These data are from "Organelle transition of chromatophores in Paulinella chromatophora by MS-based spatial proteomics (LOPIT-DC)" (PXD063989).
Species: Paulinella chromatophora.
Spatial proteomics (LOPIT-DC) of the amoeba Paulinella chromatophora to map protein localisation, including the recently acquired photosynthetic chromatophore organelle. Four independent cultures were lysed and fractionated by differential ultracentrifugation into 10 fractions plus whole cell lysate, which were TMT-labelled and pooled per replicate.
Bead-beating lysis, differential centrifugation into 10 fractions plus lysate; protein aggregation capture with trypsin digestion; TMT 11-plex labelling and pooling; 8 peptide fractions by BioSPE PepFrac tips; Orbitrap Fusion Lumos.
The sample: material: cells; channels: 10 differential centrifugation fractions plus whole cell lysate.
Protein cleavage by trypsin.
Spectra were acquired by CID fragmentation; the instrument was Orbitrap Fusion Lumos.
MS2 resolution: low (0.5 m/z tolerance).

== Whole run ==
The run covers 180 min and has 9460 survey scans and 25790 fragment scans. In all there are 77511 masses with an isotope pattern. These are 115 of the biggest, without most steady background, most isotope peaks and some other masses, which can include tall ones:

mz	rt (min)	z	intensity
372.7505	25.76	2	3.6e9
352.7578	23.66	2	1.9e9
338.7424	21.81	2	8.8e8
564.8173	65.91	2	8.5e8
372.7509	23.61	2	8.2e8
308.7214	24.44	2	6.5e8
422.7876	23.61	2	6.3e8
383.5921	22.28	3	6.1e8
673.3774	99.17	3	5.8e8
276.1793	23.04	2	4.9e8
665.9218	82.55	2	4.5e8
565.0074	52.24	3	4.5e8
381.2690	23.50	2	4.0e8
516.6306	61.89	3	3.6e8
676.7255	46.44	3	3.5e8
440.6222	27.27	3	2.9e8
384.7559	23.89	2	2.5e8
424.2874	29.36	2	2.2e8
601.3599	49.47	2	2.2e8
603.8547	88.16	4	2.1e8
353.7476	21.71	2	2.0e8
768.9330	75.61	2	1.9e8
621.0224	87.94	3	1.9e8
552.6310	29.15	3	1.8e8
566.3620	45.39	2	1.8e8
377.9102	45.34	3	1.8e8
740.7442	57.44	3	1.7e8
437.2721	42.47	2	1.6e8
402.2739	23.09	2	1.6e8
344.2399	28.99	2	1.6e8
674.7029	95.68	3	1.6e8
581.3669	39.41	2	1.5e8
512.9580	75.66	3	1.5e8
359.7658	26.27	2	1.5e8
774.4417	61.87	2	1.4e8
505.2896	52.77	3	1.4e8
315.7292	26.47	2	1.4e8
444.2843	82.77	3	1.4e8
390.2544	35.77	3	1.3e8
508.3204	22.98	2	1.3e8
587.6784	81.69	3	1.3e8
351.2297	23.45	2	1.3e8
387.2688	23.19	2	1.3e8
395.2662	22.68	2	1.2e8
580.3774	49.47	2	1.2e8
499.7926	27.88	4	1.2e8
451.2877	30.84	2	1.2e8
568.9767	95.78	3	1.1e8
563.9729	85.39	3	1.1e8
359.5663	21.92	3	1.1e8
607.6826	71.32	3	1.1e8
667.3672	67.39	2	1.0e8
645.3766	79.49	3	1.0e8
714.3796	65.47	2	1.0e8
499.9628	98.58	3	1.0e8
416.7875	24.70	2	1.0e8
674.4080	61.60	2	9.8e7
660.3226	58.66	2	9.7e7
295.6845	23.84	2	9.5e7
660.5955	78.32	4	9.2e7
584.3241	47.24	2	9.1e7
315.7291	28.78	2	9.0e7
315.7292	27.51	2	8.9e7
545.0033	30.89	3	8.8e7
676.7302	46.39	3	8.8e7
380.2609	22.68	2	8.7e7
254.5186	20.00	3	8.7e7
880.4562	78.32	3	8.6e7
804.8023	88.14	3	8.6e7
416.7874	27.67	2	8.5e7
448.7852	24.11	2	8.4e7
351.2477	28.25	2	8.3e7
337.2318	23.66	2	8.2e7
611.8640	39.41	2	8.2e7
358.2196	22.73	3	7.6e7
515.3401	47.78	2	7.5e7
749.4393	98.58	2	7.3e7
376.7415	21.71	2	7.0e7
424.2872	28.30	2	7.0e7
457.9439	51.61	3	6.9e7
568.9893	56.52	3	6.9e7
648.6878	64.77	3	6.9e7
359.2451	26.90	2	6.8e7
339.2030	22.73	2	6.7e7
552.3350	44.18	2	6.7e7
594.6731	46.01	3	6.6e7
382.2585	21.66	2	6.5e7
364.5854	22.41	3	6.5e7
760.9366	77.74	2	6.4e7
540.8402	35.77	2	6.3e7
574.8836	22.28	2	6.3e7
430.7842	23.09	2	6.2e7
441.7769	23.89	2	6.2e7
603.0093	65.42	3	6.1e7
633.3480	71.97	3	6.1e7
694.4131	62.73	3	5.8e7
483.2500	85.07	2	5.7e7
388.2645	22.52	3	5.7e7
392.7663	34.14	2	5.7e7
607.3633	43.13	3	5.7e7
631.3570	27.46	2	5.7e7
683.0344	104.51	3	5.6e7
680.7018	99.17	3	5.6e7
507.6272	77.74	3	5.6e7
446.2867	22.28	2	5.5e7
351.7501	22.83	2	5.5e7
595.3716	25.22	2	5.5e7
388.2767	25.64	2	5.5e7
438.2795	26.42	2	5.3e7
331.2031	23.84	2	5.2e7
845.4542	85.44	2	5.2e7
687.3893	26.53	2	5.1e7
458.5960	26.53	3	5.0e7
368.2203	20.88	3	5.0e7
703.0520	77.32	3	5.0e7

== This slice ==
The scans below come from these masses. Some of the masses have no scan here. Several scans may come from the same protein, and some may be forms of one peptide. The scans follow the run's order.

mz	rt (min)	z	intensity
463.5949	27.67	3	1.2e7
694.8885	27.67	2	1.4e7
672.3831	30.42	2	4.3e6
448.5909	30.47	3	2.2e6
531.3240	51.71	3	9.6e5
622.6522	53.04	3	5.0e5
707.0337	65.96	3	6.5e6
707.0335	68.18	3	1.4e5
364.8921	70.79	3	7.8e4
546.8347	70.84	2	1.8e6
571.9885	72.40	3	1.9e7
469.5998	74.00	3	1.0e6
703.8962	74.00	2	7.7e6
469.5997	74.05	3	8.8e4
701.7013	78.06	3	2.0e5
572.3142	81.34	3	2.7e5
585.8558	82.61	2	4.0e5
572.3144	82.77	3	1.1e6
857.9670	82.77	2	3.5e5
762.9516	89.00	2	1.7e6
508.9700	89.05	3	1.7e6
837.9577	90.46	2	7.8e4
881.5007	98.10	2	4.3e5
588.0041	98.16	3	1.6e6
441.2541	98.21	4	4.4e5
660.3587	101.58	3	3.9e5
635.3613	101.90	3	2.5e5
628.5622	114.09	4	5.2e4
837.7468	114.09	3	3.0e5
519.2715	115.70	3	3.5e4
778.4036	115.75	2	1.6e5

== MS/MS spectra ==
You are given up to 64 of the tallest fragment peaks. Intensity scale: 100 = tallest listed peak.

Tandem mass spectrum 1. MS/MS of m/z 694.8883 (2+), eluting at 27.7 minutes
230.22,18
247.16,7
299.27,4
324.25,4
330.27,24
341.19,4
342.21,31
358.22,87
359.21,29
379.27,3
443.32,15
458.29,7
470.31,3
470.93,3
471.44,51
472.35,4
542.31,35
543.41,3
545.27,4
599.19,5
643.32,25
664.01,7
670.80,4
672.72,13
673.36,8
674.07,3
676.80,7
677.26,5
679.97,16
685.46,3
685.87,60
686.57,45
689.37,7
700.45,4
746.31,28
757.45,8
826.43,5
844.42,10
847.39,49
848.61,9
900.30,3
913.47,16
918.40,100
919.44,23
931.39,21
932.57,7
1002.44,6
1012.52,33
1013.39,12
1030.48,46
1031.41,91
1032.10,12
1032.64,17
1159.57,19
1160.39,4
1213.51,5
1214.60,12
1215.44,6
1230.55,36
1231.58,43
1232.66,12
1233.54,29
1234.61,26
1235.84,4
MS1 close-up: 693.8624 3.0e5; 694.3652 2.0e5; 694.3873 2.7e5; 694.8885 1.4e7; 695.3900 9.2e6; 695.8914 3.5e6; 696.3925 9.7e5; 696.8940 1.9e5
Candidate peptides: {"[TMT6plex]-QIATGGSSVPSR": "very high"}
Marked peaks: a1+ = 330.27 | y3-H2O+ = 341.19 | b1+ = 358.22 | a2+ = 443.32 | y4+ = 458.29 | b2+ = 471.44 | b2+ M+1 = 472.35 | b3+ = 542.31 | b3+ M+1 = 543.41 | y5+ = 545.27 | b4+ = 643.32 | parent-H2O++ = 685.87 | y7+ = 689.37 | b5+ = 700.45 | y8+ = 746.31 | b6+ = 757.45 | b7-H2O+ = 826.43 | b7+ = 844.42 | y9+ = 847.39 | y10-H2O+ = 900.30 | b8-H2O+ = 913.47 | y10+ = 918.40 | y10+ M+1 = 919.44 | b8+ = 931.39 | b8+ M+1 = 932.57 | a9+ = 1002.44 | b9-H2O+ = 1012.52 | b9-H2O+ M+1 = 1013.39 | b9+ = 1030.48 | y11+ = 1031.41 | b11+ = 1214.60 | b11+ M+1 = 1215.44

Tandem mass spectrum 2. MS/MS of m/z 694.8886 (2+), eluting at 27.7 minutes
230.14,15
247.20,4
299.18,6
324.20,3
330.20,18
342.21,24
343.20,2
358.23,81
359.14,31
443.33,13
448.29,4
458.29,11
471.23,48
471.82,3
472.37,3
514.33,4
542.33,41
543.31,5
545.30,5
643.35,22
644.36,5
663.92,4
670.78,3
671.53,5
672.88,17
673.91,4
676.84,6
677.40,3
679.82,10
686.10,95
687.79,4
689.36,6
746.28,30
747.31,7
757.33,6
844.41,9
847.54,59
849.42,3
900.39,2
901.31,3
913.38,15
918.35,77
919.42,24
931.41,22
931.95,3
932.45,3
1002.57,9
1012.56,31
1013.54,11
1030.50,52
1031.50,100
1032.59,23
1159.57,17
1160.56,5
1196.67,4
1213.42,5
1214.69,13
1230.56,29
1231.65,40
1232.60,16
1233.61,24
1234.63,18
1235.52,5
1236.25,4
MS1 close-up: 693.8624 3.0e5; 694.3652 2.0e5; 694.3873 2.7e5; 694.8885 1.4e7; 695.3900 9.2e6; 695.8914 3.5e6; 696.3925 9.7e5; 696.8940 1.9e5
Same precursor as scan 1 and at about the same time. Recurring here: that scan's b11+, y4+, y5+, y7+, y8+, y9+, y10+ and y11+.
Candidate peptides: {"[TMT6plex]-QIATGGSSVPSR": "very high"}
Marked peaks: a1+ = 330.20 | y3-NH3+ = 342.21 | b1+ = 358.23 | a2+ = 443.33 | y4+ = 458.29 | b2+ = 471.23 | a3+ = 514.33 | b3+ = 542.33 | b3+ M+1 = 543.31 | y5+ = 545.30 | b4+ = 643.35 | b4+ M+1 = 644.36 | parent-H2O++ = 686.10 | y7+ = 689.36 | y8+ = 746.28 | y8+ M+1 = 747.31 | b6+ = 757.33 | b7+ = 844.41 | y9+ = 847.54 | y10-H2O+ = 900.39 | y10-NH3+ = 901.31 | b8-H2O+ = 913.38 | y10+ = 918.35 | y10+ M+1 = 919.42 | b8+ = 931.41 | b9-H2O+ = 1012.56 | b9-H2O+ M+1 = 1013.54 | b9+ = 1030.50 | y11+ = 1031.50 | y11+ M+1 = 1032.59 | b11-H2O+ = 1196.67 | b11+ = 1214.69

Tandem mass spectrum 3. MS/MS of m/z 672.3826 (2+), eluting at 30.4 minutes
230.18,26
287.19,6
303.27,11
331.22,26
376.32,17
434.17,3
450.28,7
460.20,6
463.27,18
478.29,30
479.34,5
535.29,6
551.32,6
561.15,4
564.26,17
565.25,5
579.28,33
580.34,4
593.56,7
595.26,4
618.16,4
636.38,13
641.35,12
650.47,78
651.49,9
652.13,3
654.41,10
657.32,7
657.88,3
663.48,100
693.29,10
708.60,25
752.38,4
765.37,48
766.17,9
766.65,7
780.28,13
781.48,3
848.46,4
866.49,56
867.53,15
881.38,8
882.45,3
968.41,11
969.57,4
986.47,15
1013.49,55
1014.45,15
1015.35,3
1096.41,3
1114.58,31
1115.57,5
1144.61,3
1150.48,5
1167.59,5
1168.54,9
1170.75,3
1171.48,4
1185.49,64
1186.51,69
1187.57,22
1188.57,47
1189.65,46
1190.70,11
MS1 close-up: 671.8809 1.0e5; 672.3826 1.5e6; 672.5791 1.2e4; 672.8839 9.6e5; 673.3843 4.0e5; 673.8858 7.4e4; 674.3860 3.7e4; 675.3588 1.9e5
Candidate peptides: {"[TMT6plex]-TFTGGSTSK[TMT6plex]": "very high"}
Marked peaks: a1+ = 303.27 | b1+ = 331.22 | y1+ = 376.32 | a2+ = 450.28 | b2-H2O+ = 460.20 | y2+ = 463.27 | b2+ = 478.29 | b2+ M+1 = 479.34 | a3+ = 551.32 | y3+ = 564.26 | y3+ M+1 = 565.25 | b3+ = 579.28 | b3+ M+1 = 580.34 | b4+ = 636.38 | parent-H2O++ = 663.48 | b5+ = 693.29 | a6+ = 752.38 | y6+ = 765.37 | b6+ = 780.28 | y7-H2O+ = 848.46 | y7+ = 866.49 | y7+ M+1 = 867.53 | b7+ = 881.38 | b7+ M+1 = 882.45 | b8+ = 968.41 | b8+ M+1 = 969.57 | y8+ = 1013.49 | y8+ M+1 = 1014.45

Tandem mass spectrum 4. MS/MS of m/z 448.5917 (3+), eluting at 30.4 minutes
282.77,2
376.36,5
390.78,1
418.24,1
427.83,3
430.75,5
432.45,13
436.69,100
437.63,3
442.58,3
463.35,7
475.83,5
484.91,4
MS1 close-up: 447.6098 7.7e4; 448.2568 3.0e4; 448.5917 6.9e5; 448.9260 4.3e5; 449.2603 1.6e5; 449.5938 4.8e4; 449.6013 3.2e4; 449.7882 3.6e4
Candidate peptides: {"[TMT6plex]-TFTGGSTSK[TMT6plex]": "high"}
Marked peaks: y1+ = 376.36 | b7-H2O++ = 432.45 | y2+ = 463.35 | b8++ = 484.91

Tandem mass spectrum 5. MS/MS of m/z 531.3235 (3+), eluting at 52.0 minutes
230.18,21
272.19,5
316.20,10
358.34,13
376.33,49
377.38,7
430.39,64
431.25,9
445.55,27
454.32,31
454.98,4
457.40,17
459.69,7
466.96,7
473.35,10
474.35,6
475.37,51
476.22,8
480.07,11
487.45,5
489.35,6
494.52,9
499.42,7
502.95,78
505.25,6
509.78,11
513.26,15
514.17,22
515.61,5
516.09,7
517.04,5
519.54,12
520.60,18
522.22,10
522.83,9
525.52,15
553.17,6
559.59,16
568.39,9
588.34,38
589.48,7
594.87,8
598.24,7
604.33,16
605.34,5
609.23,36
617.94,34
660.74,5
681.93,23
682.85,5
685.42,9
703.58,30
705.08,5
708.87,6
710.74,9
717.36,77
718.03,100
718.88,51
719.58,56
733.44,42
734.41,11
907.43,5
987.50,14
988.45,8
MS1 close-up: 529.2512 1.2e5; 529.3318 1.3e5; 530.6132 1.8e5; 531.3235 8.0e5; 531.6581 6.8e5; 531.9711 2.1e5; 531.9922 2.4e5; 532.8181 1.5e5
Candidate peptides: {"[TMT6plex]-QVFERDIVK[TMT6plex]": "very high"}
Marked peaks: y1+ = 376.33 | y1+ M+1 = 377.38 | y5++ = 430.39 | b5++ = 445.55 | b2+ or y2-H2O+ = 457.40 | y2+ = 475.37 | y2+ M+1 = 476.22 | b6++ = 502.95 | parent-H2O+++ = 525.52 | b7++ or y7-H2O++ = 559.59 | y7++ = 568.39 | y3+ = 588.34 | y3+ M+1 = 589.48 | b3+ = 604.33 | b3+ M+1 = 605.34 | b8++ = 609.23 | y8++ = 617.94 | y4+ = 703.58 | b4+ = 733.44 | b4+ M+1 = 734.41

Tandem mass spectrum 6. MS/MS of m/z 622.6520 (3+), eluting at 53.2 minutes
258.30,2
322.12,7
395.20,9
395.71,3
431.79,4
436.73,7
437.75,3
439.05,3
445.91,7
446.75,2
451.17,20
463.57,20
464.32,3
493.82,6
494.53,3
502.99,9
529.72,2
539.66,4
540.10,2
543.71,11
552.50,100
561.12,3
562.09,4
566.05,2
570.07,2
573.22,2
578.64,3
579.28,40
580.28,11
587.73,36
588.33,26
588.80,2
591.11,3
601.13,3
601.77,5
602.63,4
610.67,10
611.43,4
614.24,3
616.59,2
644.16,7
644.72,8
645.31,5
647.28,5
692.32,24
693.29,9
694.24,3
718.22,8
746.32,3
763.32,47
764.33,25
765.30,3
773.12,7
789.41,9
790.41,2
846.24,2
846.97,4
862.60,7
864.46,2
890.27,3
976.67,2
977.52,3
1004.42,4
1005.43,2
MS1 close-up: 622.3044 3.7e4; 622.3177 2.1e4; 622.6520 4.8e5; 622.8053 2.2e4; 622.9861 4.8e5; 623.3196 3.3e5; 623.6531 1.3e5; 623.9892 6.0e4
Candidate peptides: {"[TMT6plex]-GC[Carbamidomethyl]SIAATNVALQEM[Oxidation]R": "moderate", "[TMT6plex]-GC[Carbamidomethyl]SLAATNVALQEM[Oxidation]R": "very low"}
I/L variants: identical fragment masses.
Marked peaks, taking the likeliest candidate: y2+ = 322.12 | b6++ = 395.20 | y7++ = 431.79 | y3+ = 451.17 | b8++ = 502.99 | b9-H2O++ or b9-NH3++ = 543.71 | b9++ = 552.50 | y4+ = 579.28 | y4+ M+1 = 580.28 | b10++ = 587.73 | y11++ = 610.67 | b11++ = 644.72 | b4+ = 647.28 | y5+ = 692.32 | y5+ M+1 = 693.29 | y6-NH3+ = 746.32 | y6+ = 763.32 | y6+ M+1 = 764.33 | b6+ = 789.41 | b8+ = 1004.42 | b8+ M+1 = 1005.43

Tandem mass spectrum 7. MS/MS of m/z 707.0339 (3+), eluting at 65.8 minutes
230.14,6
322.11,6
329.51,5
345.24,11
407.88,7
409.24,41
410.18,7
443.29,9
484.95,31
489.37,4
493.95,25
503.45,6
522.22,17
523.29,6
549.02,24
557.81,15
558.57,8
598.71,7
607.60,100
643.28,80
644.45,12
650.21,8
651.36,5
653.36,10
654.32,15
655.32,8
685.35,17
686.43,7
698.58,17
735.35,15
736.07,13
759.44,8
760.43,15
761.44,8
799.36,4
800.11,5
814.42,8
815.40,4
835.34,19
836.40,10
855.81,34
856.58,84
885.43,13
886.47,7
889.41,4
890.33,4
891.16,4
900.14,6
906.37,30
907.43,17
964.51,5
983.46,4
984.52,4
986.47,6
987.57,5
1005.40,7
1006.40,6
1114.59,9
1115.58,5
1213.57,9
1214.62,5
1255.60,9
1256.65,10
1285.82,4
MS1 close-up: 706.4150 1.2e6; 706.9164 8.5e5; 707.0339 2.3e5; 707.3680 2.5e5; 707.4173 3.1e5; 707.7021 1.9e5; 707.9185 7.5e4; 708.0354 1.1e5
Candidate peptides: {"[TMT6plex]-VC[Carbamidomethyl]PVEATQVAQGQISM[Oxidation]R": "very high"}
Marked peaks: y2+ = 322.11 | y3+ = 409.24 | y3+ M+1 = 410.18 | b6++ = 443.29 | b2+ = 489.37 | y9++ = 503.45 | y4+ = 522.22 | y4+ M+1 = 523.29 | b8-H2O++ = 549.02 | b8++ = 557.81 | b9++ = 607.60 | b10++ = 643.28 | y5+ = 650.21 | y12++ = 653.36 | b4+ = 685.35 | b4+ M+1 = 686.43 | b12++ = 735.35 | b13++ = 799.36 | b5+ = 814.42 | b5+ M+1 = 815.40 | y7+ = 835.34 | y7+ M+1 = 836.40 | b14++ = 855.81 | b6+ = 885.43 | b6+ M+1 = 886.47 | y8-NH3+ = 889.41 | y8+ = 906.37 | y8+ M+1 = 907.43 | b7+ = 986.47 | b7+ M+1 = 987.57 | y9+ = 1005.40 | b8+ = 1114.59 | b8+ M+1 = 1115.58 | b9+ = 1213.57 | b9+ M+1 = 1214.62

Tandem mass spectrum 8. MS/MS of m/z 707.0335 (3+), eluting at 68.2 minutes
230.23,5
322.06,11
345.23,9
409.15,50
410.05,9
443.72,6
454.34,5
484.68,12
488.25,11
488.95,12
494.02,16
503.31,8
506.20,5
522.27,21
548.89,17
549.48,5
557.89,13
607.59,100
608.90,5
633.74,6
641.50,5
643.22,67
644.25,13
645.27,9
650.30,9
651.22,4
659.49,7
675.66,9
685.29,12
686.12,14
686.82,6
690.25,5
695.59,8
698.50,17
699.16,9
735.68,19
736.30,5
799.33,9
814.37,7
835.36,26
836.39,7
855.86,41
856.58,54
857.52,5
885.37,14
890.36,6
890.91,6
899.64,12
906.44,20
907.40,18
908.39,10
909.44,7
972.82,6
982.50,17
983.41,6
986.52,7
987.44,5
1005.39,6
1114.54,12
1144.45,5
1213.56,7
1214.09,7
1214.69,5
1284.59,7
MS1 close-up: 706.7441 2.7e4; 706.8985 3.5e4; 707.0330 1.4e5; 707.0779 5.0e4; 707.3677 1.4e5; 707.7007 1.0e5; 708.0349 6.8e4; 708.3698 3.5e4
Same precursor as scan 7, but 2 min later. Shared peaks include scan 7's y2+, y3+, y4+, y5+, y7+, y8+, y9+ and y9++.
Candidate peptides: {"[TMT6plex]-VC[Carbamidomethyl]PVEATQVAQGQISM[Oxidation]R": "very high"}
Marked peaks: y2+ = 322.06 | y3+ = 409.15 | y3+ M+1 = 410.05 | y9++ = 503.31 | y4+ = 522.27 | b8-H2O++ = 548.89 | b8++ = 557.89 | b9++ = 607.59 | y11-H2O++ = 608.90 | b10++ = 643.22 | y5+ = 650.30 | y5+ M+1 = 651.22 | b4+ = 685.29 | y6-NH3+ = 690.25 | b12++ = 735.68 | b13++ = 799.33 | b5+ = 814.37 | y7+ = 835.36 | y7+ M+1 = 836.39 | b14++ = 855.86 | b6+ = 885.37 | b15++ = 899.64 | y8+ = 906.44 | b7+ = 986.52 | y9+ = 1005.39 | b8+ = 1114.54 | b9+ = 1213.56 | b10+ = 1284.59

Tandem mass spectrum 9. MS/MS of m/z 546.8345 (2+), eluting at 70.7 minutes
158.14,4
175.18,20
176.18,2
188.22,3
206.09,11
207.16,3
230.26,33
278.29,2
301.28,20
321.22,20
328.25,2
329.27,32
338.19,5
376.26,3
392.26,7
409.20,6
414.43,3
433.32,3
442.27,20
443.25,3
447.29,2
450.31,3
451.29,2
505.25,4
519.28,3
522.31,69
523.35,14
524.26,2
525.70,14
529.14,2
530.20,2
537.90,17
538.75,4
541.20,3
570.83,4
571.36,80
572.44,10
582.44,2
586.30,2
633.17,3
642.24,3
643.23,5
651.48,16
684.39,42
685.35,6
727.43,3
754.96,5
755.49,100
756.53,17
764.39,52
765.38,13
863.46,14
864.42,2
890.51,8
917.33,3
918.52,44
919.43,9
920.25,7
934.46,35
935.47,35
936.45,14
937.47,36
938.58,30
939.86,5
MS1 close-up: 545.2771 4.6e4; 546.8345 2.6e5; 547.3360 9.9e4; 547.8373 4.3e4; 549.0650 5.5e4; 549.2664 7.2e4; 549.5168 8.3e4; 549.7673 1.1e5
Candidate peptides: {"[TMT6plex]-VLELAYR": "very high"}
Marked peaks: y1-NH3+ = 158.14 | y1+ = 175.18 | a1+ = 301.28 | y2-NH3+ = 321.22 | b1+ = 329.27 | y2+ = 338.19 | y3-NH3+ = 392.26 | y3+ = 409.20 | a2+ = 414.43 | b2+ = 442.27 | b2+ M+1 = 443.25 | y4-NH3+ = 505.25 | y4+ = 522.31 | y4+ M+1 = 523.35 | parent-H2O++ = 537.90 | b3+ = 571.36 | b3+ M+1 = 572.44 | y5+ = 651.48 | b4+ = 684.39 | b4+ M+1 = 685.35 | b5+ = 755.49 | b5+ M+1 = 756.53 | y6+ = 764.39 | y6+ M+1 = 765.38 | a6+ = 890.51 | b6+ = 918.52 | b6+ M+1 = 919.43

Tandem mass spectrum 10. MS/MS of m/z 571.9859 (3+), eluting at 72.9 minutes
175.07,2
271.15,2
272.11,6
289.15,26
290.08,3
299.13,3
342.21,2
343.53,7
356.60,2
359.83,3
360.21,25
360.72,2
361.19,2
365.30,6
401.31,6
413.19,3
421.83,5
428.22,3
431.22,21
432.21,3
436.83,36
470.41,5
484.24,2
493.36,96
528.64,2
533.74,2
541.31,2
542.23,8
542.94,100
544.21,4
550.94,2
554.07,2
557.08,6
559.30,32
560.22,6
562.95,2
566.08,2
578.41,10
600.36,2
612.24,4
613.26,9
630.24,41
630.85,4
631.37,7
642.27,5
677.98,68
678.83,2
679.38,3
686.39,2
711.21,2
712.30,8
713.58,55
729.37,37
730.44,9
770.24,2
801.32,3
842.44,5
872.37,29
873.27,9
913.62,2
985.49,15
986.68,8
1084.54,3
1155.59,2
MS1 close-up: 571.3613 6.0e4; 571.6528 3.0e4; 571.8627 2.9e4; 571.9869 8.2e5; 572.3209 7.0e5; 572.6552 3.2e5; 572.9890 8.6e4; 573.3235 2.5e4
Candidate peptides: {"[TMT6plex]-ISANADAIVAQAANR": "very high"}
Marked peaks: y1+ = 175.07 | y2-NH3+ = 272.11 | y2+ = 289.15 | y3+ = 360.21 | y7++ = 365.30 | y8++ = 421.83 | y4+ = 431.22 | y4+ M+1 = 432.21 | b7++ = 436.83 | b8++ = 493.36 | y5-NH3+ = 542.23 | b9++ = 542.94 | y5+ = 559.30 | y5+ M+1 = 560.22 | b10++ = 578.41 | y6-H2O+ = 612.24 | y6-NH3+ = 613.26 | y6+ = 630.24 | b12++ = 677.98 | b5+ = 686.39 | b13++ = 713.58 | y7+ = 729.37 | y7+ M+1 = 730.44 | b6+ = 801.32 | y8+ = 842.44 | b7+ = 872.37 | b7+ M+1 = 873.27 | b8+ = 985.49 | b8+ M+1 = 986.68 | b9+ = 1084.54 | b10+ = 1155.59

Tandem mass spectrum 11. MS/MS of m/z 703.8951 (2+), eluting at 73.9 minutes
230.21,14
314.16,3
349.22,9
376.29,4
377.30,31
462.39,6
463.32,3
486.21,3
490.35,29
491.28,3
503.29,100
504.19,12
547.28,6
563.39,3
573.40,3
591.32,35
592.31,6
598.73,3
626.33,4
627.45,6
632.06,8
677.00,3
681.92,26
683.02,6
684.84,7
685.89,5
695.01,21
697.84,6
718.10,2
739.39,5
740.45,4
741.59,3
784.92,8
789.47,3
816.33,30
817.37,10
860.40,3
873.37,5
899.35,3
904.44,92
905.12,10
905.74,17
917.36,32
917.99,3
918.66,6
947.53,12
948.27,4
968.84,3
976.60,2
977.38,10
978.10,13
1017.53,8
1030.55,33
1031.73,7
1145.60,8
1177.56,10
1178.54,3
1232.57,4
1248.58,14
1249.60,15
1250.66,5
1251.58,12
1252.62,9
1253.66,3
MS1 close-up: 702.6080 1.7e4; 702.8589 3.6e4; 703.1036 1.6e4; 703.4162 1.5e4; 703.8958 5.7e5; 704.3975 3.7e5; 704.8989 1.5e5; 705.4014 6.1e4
Candidate peptides: {"[TMT6plex]-FITPTDLQSR": "very high"}
Marked peaks: a1+ = 349.22 | b1+ = 377.30 | a2+ = 462.39 | y4-NH3+ = 486.21 | b2+ = 490.35 | b2+ M+1 = 491.28 | y4+ = 503.29 | y4+ M+1 = 504.19 | a3+ = 563.39 | b3-H2O+ = 573.40 | b3+ = 591.32 | b3+ M+1 = 592.31 | parent-H2O++ = 695.01 | b5+ = 789.47 | y7+ = 816.33 | y7+ M+1 = 817.37 | y8-H2O+ = 899.35 | b6+ = 904.44 | y8+ = 917.36 | b7+ = 1017.53 | y9+ = 1030.55 | y9+ M+1 = 1031.73 | b8+ = 1145.60 | b9+ = 1232.57

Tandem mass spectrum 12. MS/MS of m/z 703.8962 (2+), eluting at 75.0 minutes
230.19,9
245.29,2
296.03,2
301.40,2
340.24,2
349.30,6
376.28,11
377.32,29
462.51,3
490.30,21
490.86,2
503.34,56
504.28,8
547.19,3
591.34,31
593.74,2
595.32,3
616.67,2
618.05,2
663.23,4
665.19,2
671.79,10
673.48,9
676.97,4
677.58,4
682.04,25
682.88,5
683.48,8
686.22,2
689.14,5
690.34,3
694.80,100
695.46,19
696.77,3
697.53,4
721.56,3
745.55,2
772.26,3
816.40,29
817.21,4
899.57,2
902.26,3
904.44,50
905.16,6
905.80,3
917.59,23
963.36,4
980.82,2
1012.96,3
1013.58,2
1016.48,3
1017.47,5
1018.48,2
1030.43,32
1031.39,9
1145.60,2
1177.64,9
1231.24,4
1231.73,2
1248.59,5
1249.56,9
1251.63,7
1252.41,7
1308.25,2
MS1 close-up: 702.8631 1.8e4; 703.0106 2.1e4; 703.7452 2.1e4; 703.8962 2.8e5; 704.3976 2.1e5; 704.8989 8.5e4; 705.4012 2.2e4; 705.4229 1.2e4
Same precursor as scan 11. Shared peaks include that scan's b3+, b6+, b7+, b8+, y4+, y7+, y8+ and y9+.
Candidate peptides: {"[TMT6plex]-FITPTDLQSR": "high"}
Marked peaks: a1+ = 349.30 | b1+ = 377.32 | b2+ = 490.30 | y4+ = 503.34 | y4+ M+1 = 504.28 | b3+ = 591.34 | parent-H2O++ = 694.80 | y7+ = 816.40 | y7+ M+1 = 817.21 | y8-H2O+ = 899.57 | b6+ = 904.44 | y8+ = 917.59 | y9-NH3+ = 1013.58 | b7+ = 1017.47 | b7+ M+1 = 1018.48 | y9+ = 1030.43 | y9+ M+1 = 1031.39 | b8+ = 1145.60

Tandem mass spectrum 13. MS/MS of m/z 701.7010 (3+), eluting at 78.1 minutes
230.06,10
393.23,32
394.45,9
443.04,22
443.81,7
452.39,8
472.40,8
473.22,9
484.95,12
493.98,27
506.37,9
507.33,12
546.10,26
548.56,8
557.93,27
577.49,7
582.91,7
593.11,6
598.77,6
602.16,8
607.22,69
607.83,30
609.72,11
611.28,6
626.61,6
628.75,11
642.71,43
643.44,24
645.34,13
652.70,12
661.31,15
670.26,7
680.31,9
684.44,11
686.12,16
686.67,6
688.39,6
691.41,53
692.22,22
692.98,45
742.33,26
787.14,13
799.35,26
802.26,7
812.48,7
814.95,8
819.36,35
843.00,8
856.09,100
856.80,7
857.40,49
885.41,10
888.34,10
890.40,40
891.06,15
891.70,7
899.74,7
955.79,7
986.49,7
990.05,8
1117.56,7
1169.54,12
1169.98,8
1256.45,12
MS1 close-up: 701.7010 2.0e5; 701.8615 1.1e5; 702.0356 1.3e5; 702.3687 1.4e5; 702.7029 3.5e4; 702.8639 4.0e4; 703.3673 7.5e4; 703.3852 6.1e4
Relative to scan 8, the neutral mass is about 16.00 Da lighter. The peaks in common include that scan's b6+, b7+, b8++, b9++, b14++ and b15++. Shifted by that mass: scan 8's y3+ to 393.23, y4+ to 506.37, y7+ to 819.36, y8+ to 890.40.
Candidate peptides: {"[TMT6plex]-VC[Carbamidomethyl]PVEATQVAQGQISMR": "very high"}
Marked peaks: y3+ = 393.23 | b7++ = 493.98 | y4+ = 506.37 | b8++ = 557.93 | b9++ = 607.22 | y11++ = 609.72 | b10++ = 642.71 | y12++ = 645.34 | y6+ = 691.41 | y6+ M+1 = 692.22 | y7+ = 819.36 | b14++ = 856.09 | b6+ = 885.41 | y16++ = 888.34 | y8+ = 890.40 | b15++ = 899.74 | b7+ = 986.49 | y10+ = 1117.56

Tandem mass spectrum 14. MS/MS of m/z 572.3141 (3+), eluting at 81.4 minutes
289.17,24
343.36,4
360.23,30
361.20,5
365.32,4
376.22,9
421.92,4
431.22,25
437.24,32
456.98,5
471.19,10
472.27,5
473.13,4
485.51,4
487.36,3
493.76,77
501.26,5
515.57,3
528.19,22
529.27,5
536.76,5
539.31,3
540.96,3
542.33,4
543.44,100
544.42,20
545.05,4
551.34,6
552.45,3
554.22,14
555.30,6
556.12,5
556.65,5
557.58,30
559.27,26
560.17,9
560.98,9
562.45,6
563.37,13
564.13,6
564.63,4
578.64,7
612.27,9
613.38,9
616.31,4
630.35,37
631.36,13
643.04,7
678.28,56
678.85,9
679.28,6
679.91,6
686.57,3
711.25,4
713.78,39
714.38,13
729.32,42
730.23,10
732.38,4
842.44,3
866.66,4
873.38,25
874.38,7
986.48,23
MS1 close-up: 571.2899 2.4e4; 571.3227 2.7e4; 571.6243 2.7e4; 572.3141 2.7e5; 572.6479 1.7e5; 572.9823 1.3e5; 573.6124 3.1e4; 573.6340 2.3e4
Against scan 10, this peptide measures about 0.98 Da heavier. Recurring here: scan 10's y3+, y4+, y5+, y6+, y7+, y7++, y8+ and y8++.
Candidate peptides: {"[TMT6plex]-ISAN[Deamidated]ADAIVAQAANR": "high"}
Marked peaks: y2+ = 289.17 | b1+ = 343.36 | y3+ = 360.23 | y3+ M+1 = 361.20 | y7++ = 365.32 | y8++ = 421.92 | y4+ = 431.22 | b7++ = 437.24 | b8++ = 493.76 | b3+ = 501.26 | b9++ = 543.44 | y5+ = 559.27 | y5+ M+1 = 560.17 | y6-H2O+ = 612.27 | y6-NH3+ = 613.38 | b4+ = 616.31 | y6+ = 630.35 | y6+ M+1 = 631.36 | b12++ = 678.28 | b13++ = 713.78 | y7+ = 729.32 | y7+ M+1 = 730.23 | y8+ = 842.44 | b7+ = 873.38 | b7+ M+1 = 874.38 | b8+ = 986.48

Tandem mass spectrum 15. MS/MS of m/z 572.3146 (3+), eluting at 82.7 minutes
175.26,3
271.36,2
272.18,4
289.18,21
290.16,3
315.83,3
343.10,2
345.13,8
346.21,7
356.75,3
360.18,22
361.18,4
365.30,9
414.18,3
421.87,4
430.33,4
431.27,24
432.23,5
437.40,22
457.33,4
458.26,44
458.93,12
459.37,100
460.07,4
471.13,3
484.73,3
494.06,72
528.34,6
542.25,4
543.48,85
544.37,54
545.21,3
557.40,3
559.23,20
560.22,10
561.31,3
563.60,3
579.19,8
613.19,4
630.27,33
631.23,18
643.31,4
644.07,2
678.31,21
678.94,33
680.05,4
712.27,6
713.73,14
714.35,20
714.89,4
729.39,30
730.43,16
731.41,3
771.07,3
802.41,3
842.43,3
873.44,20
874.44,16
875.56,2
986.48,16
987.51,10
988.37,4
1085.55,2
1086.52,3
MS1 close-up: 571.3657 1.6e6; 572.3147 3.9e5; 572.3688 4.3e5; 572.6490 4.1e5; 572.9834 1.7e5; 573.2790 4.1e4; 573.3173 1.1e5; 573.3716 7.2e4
The same precursor as scan 14. The peaks in common include that scan's y3+, y4+, y5+, y6+, y7+, y7++, y8+ and y8++.
Candidate peptides: {"[TMT6plex]-ISAN[Deamidated]ADAIVAQAANR": "high"}
Marked peaks: y2-NH3+ = 272.18 | y2+ = 289.18 | y6++ = 315.83 | y3+ = 360.18 | y3+ M+1 = 361.18 | y7++ = 365.30 | y4-NH3+ = 414.18 | y8++ = 421.87 | b2+ = 430.33 | y4+ = 431.27 | y4+ M+1 = 432.23 | b7++ = 437.40 | y9++ = 457.33 | b8-H2O++ = 484.73 | b8++ = 494.06 | y5-NH3+ = 542.25 | b9++ = 543.48 | y5+ = 559.23 | y5+ M+1 = 560.22 | b10++ = 579.19 | y6+ = 630.27 | y6+ M+1 = 631.23 | b13++ = 714.35 | y7+ = 729.39 | y7+ M+1 = 730.43 | b14++ = 771.07 | b6+ = 802.41 | y8+ = 842.43 | b7+ = 873.44 | b8+ = 986.48 | b8+ M+1 = 987.51 | b9+ = 1085.55

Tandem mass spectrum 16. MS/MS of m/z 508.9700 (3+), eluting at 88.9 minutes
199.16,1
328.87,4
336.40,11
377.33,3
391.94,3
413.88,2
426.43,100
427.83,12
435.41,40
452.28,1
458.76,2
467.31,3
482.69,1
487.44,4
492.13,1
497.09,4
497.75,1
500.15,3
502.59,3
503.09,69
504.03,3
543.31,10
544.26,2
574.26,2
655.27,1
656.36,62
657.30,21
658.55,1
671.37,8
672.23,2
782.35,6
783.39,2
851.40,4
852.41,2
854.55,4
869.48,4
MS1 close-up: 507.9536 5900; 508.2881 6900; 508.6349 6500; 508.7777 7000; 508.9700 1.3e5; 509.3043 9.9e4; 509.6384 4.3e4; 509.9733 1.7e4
Candidate peptides: {"[TMT6plex]-ELAIPTPSALQR": "high"}
Marked peaks: y6++ = 336.40 | y8-H2O++ = 426.43 | b6++ = 427.83 | y8++ = 435.41 | b7-H2O++ = 467.31 | parent-H2O+++ = 503.09 | b3+ = 543.31 | b3+ M+1 = 544.26 | y5+ = 574.26 | b4+ = 656.36 | b4+ M+1 = 657.30 | y6+ = 671.37 | y6+ M+1 = 672.23 | y8-H2O+ = 851.40 | y8-H2O+ M+1 = 852.41 | b6+ = 854.55 | y8+ = 869.48

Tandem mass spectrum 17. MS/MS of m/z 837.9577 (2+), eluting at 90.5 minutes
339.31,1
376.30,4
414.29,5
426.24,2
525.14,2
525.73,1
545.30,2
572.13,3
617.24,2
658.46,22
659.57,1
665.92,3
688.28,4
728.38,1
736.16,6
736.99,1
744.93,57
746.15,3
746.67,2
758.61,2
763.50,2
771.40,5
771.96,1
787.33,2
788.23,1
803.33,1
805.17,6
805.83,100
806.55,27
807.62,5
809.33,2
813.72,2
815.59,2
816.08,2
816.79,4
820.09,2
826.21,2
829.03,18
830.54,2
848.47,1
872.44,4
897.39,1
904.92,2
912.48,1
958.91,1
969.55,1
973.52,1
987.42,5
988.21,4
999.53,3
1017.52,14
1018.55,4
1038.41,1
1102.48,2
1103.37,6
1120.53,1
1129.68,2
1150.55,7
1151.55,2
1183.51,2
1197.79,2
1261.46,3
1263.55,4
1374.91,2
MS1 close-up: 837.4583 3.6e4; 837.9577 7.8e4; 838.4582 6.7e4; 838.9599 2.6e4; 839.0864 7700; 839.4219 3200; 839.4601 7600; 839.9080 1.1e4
Candidate peptides: {"VSPQLYDTLPLSSVR": "very high"}
Marked peaks: y6+ = 658.46 | y6+ M+1 = 659.57 | b6+ = 688.28 | y13++ = 744.93 | y7+ = 771.40 | b7+ = 803.33 | parent-H2O++ = 829.03 | y8+ = 872.44 | y9+ = 987.42 | b9-H2O+ = 999.53 | b9+ = 1017.52 | b9+ M+1 = 1018.55 | y10+ = 1150.55 | y10+ M+1 = 1151.55 | y11+ = 1263.55

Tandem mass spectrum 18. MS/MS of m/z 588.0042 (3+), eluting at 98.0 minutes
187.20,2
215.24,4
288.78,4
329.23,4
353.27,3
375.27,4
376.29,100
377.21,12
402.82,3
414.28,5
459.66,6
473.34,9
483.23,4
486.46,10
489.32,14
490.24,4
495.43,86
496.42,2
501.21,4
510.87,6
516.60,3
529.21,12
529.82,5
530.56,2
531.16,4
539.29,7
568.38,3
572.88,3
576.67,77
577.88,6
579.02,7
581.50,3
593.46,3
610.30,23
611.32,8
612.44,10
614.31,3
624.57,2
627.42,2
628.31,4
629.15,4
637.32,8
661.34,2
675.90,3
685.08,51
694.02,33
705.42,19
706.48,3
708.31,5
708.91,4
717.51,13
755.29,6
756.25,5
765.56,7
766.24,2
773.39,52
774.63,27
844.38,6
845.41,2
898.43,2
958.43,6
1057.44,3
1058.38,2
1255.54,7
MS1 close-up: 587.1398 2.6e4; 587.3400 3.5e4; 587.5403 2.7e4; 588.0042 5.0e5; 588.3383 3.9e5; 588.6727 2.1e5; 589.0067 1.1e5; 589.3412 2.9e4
Candidate peptides: {"TLNPLAYANVESIK[TMT6plex]": "very high"}
Marked peaks: a2+ = 187.20 | b2+ = 215.24 | y3++ = 288.78 | b3+ = 329.23 | y4++ = 353.27 | y1+ = 376.29 | y1+ M+1 = 377.21 | y5++ = 402.82 | y7-H2O++ = 486.46 | y2+ = 489.32 | y2+ M+1 = 490.24 | y7++ = 495.43 | b10++ = 529.21 | b5+ = 539.29 | y8++ = 576.67 | b6+ = 610.30 | b6+ M+1 = 611.32 | y9++ = 612.44 | b12-H2O++ = 628.31 | b12++ = 637.32 | b13-H2O++ = 685.08 | b13++ = 694.02 | y4+ = 705.42 | y4+ M+1 = 706.48 | y11++ = 717.51 | b7+ = 773.39 | b8+ = 844.38 | b8+ M+1 = 845.41 | b9+ = 958.43

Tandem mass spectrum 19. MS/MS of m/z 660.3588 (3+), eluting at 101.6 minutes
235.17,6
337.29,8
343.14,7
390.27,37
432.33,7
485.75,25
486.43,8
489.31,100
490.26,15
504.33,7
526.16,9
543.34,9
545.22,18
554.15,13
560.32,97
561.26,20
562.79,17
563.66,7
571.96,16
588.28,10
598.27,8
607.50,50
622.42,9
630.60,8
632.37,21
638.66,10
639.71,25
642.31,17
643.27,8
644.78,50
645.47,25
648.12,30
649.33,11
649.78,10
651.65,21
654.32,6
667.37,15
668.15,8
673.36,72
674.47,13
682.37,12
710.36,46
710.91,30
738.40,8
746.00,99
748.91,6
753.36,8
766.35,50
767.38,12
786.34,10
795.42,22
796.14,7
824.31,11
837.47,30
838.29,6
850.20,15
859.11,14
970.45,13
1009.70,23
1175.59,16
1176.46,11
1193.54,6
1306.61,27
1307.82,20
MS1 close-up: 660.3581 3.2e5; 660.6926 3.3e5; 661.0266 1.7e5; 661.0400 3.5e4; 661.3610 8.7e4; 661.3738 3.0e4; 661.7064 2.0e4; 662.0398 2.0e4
Candidate peptides: {"YVGYAIVAGDPSILAVNTR": "very high"}
Marked peaks: a2+ = 235.17 | y6++ = 337.29 | y3+ = 390.27 | y9++ = 485.75 | y4+ = 489.31 | y4+ M+1 = 490.26 | y10++ or y5-NH3+ = 543.34 | b5+ or b11++ = 554.15 | y5+ = 560.32 | y5+ M+1 = 561.26 | y11-H2O++ = 562.79 | y11++ = 571.96 | b12-H2O++ = 588.28 | y12-H2O++ = 598.27 | y12++ = 607.50 | b13-H2O++ = 644.78 | b6+ = 667.37 | y6+ = 673.36 | y6+ M+1 = 674.47 | b14++ = 710.36 | a7+ = 738.40 | b15++ = 746.00 | y15++ = 748.91 | b7+ = 766.35 | b7+ M+1 = 767.38 | b16++ = 795.42 | b8+ = 837.47 | b8+ M+1 = 838.29 | y17-H2O++ = 850.20 | y17++ = 859.11 | y9+ = 970.45 | b12-H2O+ = 1175.59 | b12-H2O+ M+1 = 1176.46 | b12+ = 1193.54 | b13+ = 1306.61

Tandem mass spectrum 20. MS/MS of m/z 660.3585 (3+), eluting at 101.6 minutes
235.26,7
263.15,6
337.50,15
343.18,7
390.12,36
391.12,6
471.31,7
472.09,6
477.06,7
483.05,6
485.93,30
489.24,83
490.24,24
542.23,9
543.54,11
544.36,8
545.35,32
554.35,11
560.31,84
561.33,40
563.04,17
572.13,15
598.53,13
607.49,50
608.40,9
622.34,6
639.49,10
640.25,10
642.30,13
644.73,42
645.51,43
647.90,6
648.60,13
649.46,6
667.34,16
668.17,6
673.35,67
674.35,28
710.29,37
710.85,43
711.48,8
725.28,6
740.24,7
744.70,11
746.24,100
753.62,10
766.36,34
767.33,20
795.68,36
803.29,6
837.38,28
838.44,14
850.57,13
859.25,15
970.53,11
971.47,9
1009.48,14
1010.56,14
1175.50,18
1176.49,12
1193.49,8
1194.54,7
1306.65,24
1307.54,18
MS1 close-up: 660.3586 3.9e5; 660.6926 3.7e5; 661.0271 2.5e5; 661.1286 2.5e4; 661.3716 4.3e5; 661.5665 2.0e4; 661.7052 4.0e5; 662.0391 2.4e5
The same precursor as scan 19 and at about the same time. Shared peaks include scan 19's y4+, y5+, y6+, y9+, y9++, y11++, y12++ and y17++.
Candidate peptides: {"YVGYAIVAGDPSILAVNTR": "very high"}
Marked peaks: b2+ = 263.15 | y3+ = 390.12 | y3+ M+1 = 391.12 | y4-H2O+ = 471.31 | b4+ = 483.05 | y9++ = 485.93 | y4+ = 489.24 | y4+ M+1 = 490.24 | y5-H2O+ = 542.23 | y10++ = 543.54 | y5+ = 560.31 | y5+ M+1 = 561.33 | y11++ = 572.13 | y12-H2O++ = 598.53 | y12++ = 607.49 | b13-H2O++ = 644.73 | y13-H2O++ = 647.90 | b6+ = 667.34 | b6+ M+1 = 668.17 | y6+ = 673.35 | y6+ M+1 = 674.35 | b14++ = 710.85 | b15++ = 746.24 | b7+ = 766.36 | b7+ M+1 = 767.33 | b16++ = 795.68 | b8+ = 837.38 | b8+ M+1 = 838.44 | y17++ = 859.25 | y9+ = 970.53 | b10+ = 1009.48 | b12-H2O+ = 1175.50 | b12-H2O+ M+1 = 1176.49 | b12+ = 1193.49 | b13+ = 1306.65 | b13+ M+1 = 1307.54

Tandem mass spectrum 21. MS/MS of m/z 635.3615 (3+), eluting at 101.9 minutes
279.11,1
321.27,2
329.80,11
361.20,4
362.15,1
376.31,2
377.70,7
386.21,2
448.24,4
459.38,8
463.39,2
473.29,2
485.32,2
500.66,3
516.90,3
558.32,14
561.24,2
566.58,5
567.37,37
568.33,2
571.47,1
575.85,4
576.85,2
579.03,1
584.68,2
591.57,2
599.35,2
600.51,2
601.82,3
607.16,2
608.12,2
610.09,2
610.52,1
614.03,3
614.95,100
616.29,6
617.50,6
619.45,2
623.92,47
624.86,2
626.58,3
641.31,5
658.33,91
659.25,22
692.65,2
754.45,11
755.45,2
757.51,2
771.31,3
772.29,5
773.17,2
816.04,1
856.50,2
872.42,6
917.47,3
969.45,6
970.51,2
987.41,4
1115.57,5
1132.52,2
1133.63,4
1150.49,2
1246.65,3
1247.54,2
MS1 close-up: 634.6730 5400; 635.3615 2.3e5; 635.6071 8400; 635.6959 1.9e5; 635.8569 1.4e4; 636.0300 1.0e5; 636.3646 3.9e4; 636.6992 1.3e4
Compared with scan 17, this peptide measures about 229.16 Da heavier. Recurring here: scan 17's y6+, y7+, y8+ and y9+. Moved by the same mass: scan 17's b6+ to 917.47, b9+ to 1246.65.
Candidate peptides: {"[TMT6plex]-VSPQLYDTLPLSSVR": "very high"}
Marked peaks: y6++ = 329.80 | y3+ = 361.20 | y4+ = 448.24 | b7++ = 516.90 | b8-H2O++ = 558.32 | y5+ = 561.24 | b8++ = 567.37 | y10++ = 575.85 | b9-H2O++ = 614.95 | b9++ = 623.92 | y6+ = 658.33 | y6+ M+1 = 659.25 | b5+ = 754.45 | b5+ M+1 = 755.45 | y7+ = 771.31 | y8+ = 872.42 | b6+ = 917.47 | y9+ = 987.41 | b8-H2O+ = 1115.57 | b8+ = 1133.63 | b9+ = 1246.65 | b9+ M+1 = 1247.54

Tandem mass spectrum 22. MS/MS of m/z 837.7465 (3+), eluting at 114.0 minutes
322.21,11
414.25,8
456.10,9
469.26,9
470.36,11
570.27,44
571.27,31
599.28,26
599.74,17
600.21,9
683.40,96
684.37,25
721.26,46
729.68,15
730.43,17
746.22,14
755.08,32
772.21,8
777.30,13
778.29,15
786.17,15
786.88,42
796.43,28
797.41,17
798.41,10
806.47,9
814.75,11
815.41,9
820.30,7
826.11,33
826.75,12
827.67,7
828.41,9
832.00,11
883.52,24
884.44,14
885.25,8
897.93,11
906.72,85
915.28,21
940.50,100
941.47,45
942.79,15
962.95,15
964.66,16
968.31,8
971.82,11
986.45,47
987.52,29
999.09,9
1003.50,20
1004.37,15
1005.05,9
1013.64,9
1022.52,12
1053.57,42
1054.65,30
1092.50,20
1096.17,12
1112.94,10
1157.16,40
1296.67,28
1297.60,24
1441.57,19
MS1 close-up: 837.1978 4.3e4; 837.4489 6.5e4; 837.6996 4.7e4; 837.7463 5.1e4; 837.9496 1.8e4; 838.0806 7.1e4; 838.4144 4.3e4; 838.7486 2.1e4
Candidate peptides: {"QAEQQDRFPDGGELGSLITFFR": "very high"}
Marked peaks: y2+ = 322.21 | y3+ = 469.26 | y4+ = 570.27 | y5+ = 683.40 | y5+ M+1 = 684.37 | b13-H2O++ or b13-NH3++ = 721.26 | b13++ = 729.68 | y14++ = 755.08 | b14-H2O++ = 777.30 | y6+ = 796.43 | y6+ M+1 = 797.41 | b15++ = 814.75 | y15-NH3++ = 820.30 | y15++ or a7+ = 828.41 | parent-H2O+++ = 832.00 | y7+ = 883.52 | y7+ M+1 = 884.44 | y16++ = 906.72 | y8+ = 940.50 | y8+ M+1 = 941.47 | b18-NH3++ or b18-H2O++ = 962.95 | b8-NH3+ = 986.45 | b8-NH3+ M+1 = 987.52 | b8+ = 1003.50 | b8+ M+1 = 1004.37 | y9+ = 1053.57 | y9+ M+1 = 1054.65 | y19++ = 1092.50 | y12+ = 1296.67 | y12+ M+1 = 1297.60 | b13-NH3+ = 1441.57

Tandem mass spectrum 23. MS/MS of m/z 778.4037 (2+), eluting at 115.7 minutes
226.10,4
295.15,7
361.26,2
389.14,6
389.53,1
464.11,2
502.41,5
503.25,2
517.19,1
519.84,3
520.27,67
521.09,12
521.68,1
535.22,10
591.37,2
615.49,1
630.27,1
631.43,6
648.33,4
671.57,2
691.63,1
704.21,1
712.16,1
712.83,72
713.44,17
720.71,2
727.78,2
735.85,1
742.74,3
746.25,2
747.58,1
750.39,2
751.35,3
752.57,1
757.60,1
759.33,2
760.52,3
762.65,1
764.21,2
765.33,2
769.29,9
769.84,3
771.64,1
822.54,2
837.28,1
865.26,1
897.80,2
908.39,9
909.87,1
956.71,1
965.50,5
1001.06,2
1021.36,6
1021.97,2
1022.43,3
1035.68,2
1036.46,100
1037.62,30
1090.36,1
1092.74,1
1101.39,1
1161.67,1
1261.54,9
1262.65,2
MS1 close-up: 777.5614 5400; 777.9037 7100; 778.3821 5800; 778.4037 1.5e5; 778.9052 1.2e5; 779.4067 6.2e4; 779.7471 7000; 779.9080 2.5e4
Candidate peptides: {"[TMT6plex]-FSAPFEGAPQYI": "very high"}
Marked peaks: y2+ = 295.15 | y4+ = 520.27 | y4+ M+1 = 521.09 | b3+ = 535.22 | y5+ = 591.37 | y6+ = 648.33 | a5+ = 751.35 | y7-H2O+ = 759.33 | parent-H2O++ = 769.29 | b6+ = 908.39 | b7+ = 965.50 | y9+ = 1021.36 | b8+ = 1036.46 | b8+ M+1 = 1037.62 | b10+ = 1261.54 | b10+ M+1 = 1262.65

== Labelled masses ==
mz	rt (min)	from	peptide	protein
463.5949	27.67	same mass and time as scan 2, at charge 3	[TMT6plex]-QIATGGSSVPSR	apcE
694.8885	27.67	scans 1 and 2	[TMT6plex]-QIATGGSSVPSR	apcE
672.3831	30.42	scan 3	[TMT6plex]-TFTGGSTSK[TMT6plex]	apcE
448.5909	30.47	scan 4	[TMT6plex]-TFTGGSTSK[TMT6plex]	apcE
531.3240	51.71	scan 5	[TMT6plex]-QVFERDIVK[TMT6plex]	apcE
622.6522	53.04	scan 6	[TMT6plex]-GC[Carbamidomethyl]SIAATNVALQEM[Oxidation]R (I or L uncertain)	apcE
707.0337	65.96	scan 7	[TMT6plex]-VC[Carbamidomethyl]PVEATQVAQGQISM[Oxidation]R	apcE
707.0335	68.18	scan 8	[TMT6plex]-VC[Carbamidomethyl]PVEATQVAQGQISM[Oxidation]R	apcE
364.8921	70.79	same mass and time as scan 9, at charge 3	[TMT6plex]-VLELAYR	apcE
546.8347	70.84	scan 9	[TMT6plex]-VLELAYR	apcE
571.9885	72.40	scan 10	[TMT6plex]-ISANADAIVAQAANR	apcE
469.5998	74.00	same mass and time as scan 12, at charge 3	[TMT6plex]-FITPTDLQSR	apcE
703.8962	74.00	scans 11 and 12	[TMT6plex]-FITPTDLQSR	apcE
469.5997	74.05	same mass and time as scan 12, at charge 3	[TMT6plex]-FITPTDLQSR	apcE
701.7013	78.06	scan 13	[TMT6plex]-VC[Carbamidomethyl]PVEATQVAQGQISMR	apcE
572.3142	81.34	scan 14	[TMT6plex]-ISAN[Deamidated]ADAIVAQAANR	apcE
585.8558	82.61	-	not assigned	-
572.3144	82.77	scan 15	[TMT6plex]-ISAN[Deamidated]ADAIVAQAANR	apcE
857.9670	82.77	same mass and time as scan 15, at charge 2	[TMT6plex]-ISAN[Deamidated]ADAIVAQAANR	apcE
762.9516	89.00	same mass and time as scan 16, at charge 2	[TMT6plex]-ELAIPTPSALQR	apcE
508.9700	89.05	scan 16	[TMT6plex]-ELAIPTPSALQR	apcE
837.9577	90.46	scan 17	VSPQLYDTLPLSSVR	apcE
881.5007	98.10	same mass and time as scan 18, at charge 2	TLNPLAYANVESIK[TMT6plex]	apcE
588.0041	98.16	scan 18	TLNPLAYANVESIK[TMT6plex]	apcE
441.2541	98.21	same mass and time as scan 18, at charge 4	TLNPLAYANVESIK[TMT6plex]	apcE
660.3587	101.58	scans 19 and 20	YVGYAIVAGDPSILAVNTR	apcE
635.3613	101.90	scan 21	[TMT6plex]-VSPQLYDTLPLSSVR	apcE
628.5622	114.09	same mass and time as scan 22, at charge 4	QAEQQDRFPDGGELGSLITFFR	apcE
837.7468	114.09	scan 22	QAEQQDRFPDGGELGSLITFFR	apcE
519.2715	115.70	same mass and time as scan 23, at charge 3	[TMT6plex]-FSAPFEGAPQYI	apcE
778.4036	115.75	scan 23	[TMT6plex]-FSAPFEGAPQYI	apcE

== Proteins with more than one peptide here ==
- Scans 1, 2, 3, 4, 5, 6, 7, 8, 9, 10, 11, 12, 13, 14, 15, 16, 17, 18, 19, 20, 21, 22 and 23: 14 peptides of Phycobiliprotein ApcE (apcE, B1X3X8, Paulinella chromatophora). These scans cover residues 12-48, 60-74, 115-123, 175-193, 202-216, 243-254, 300-308, 314-330, 355-361, 433-444, 530-541, 674-683 and 691-704 of its 1003 residues.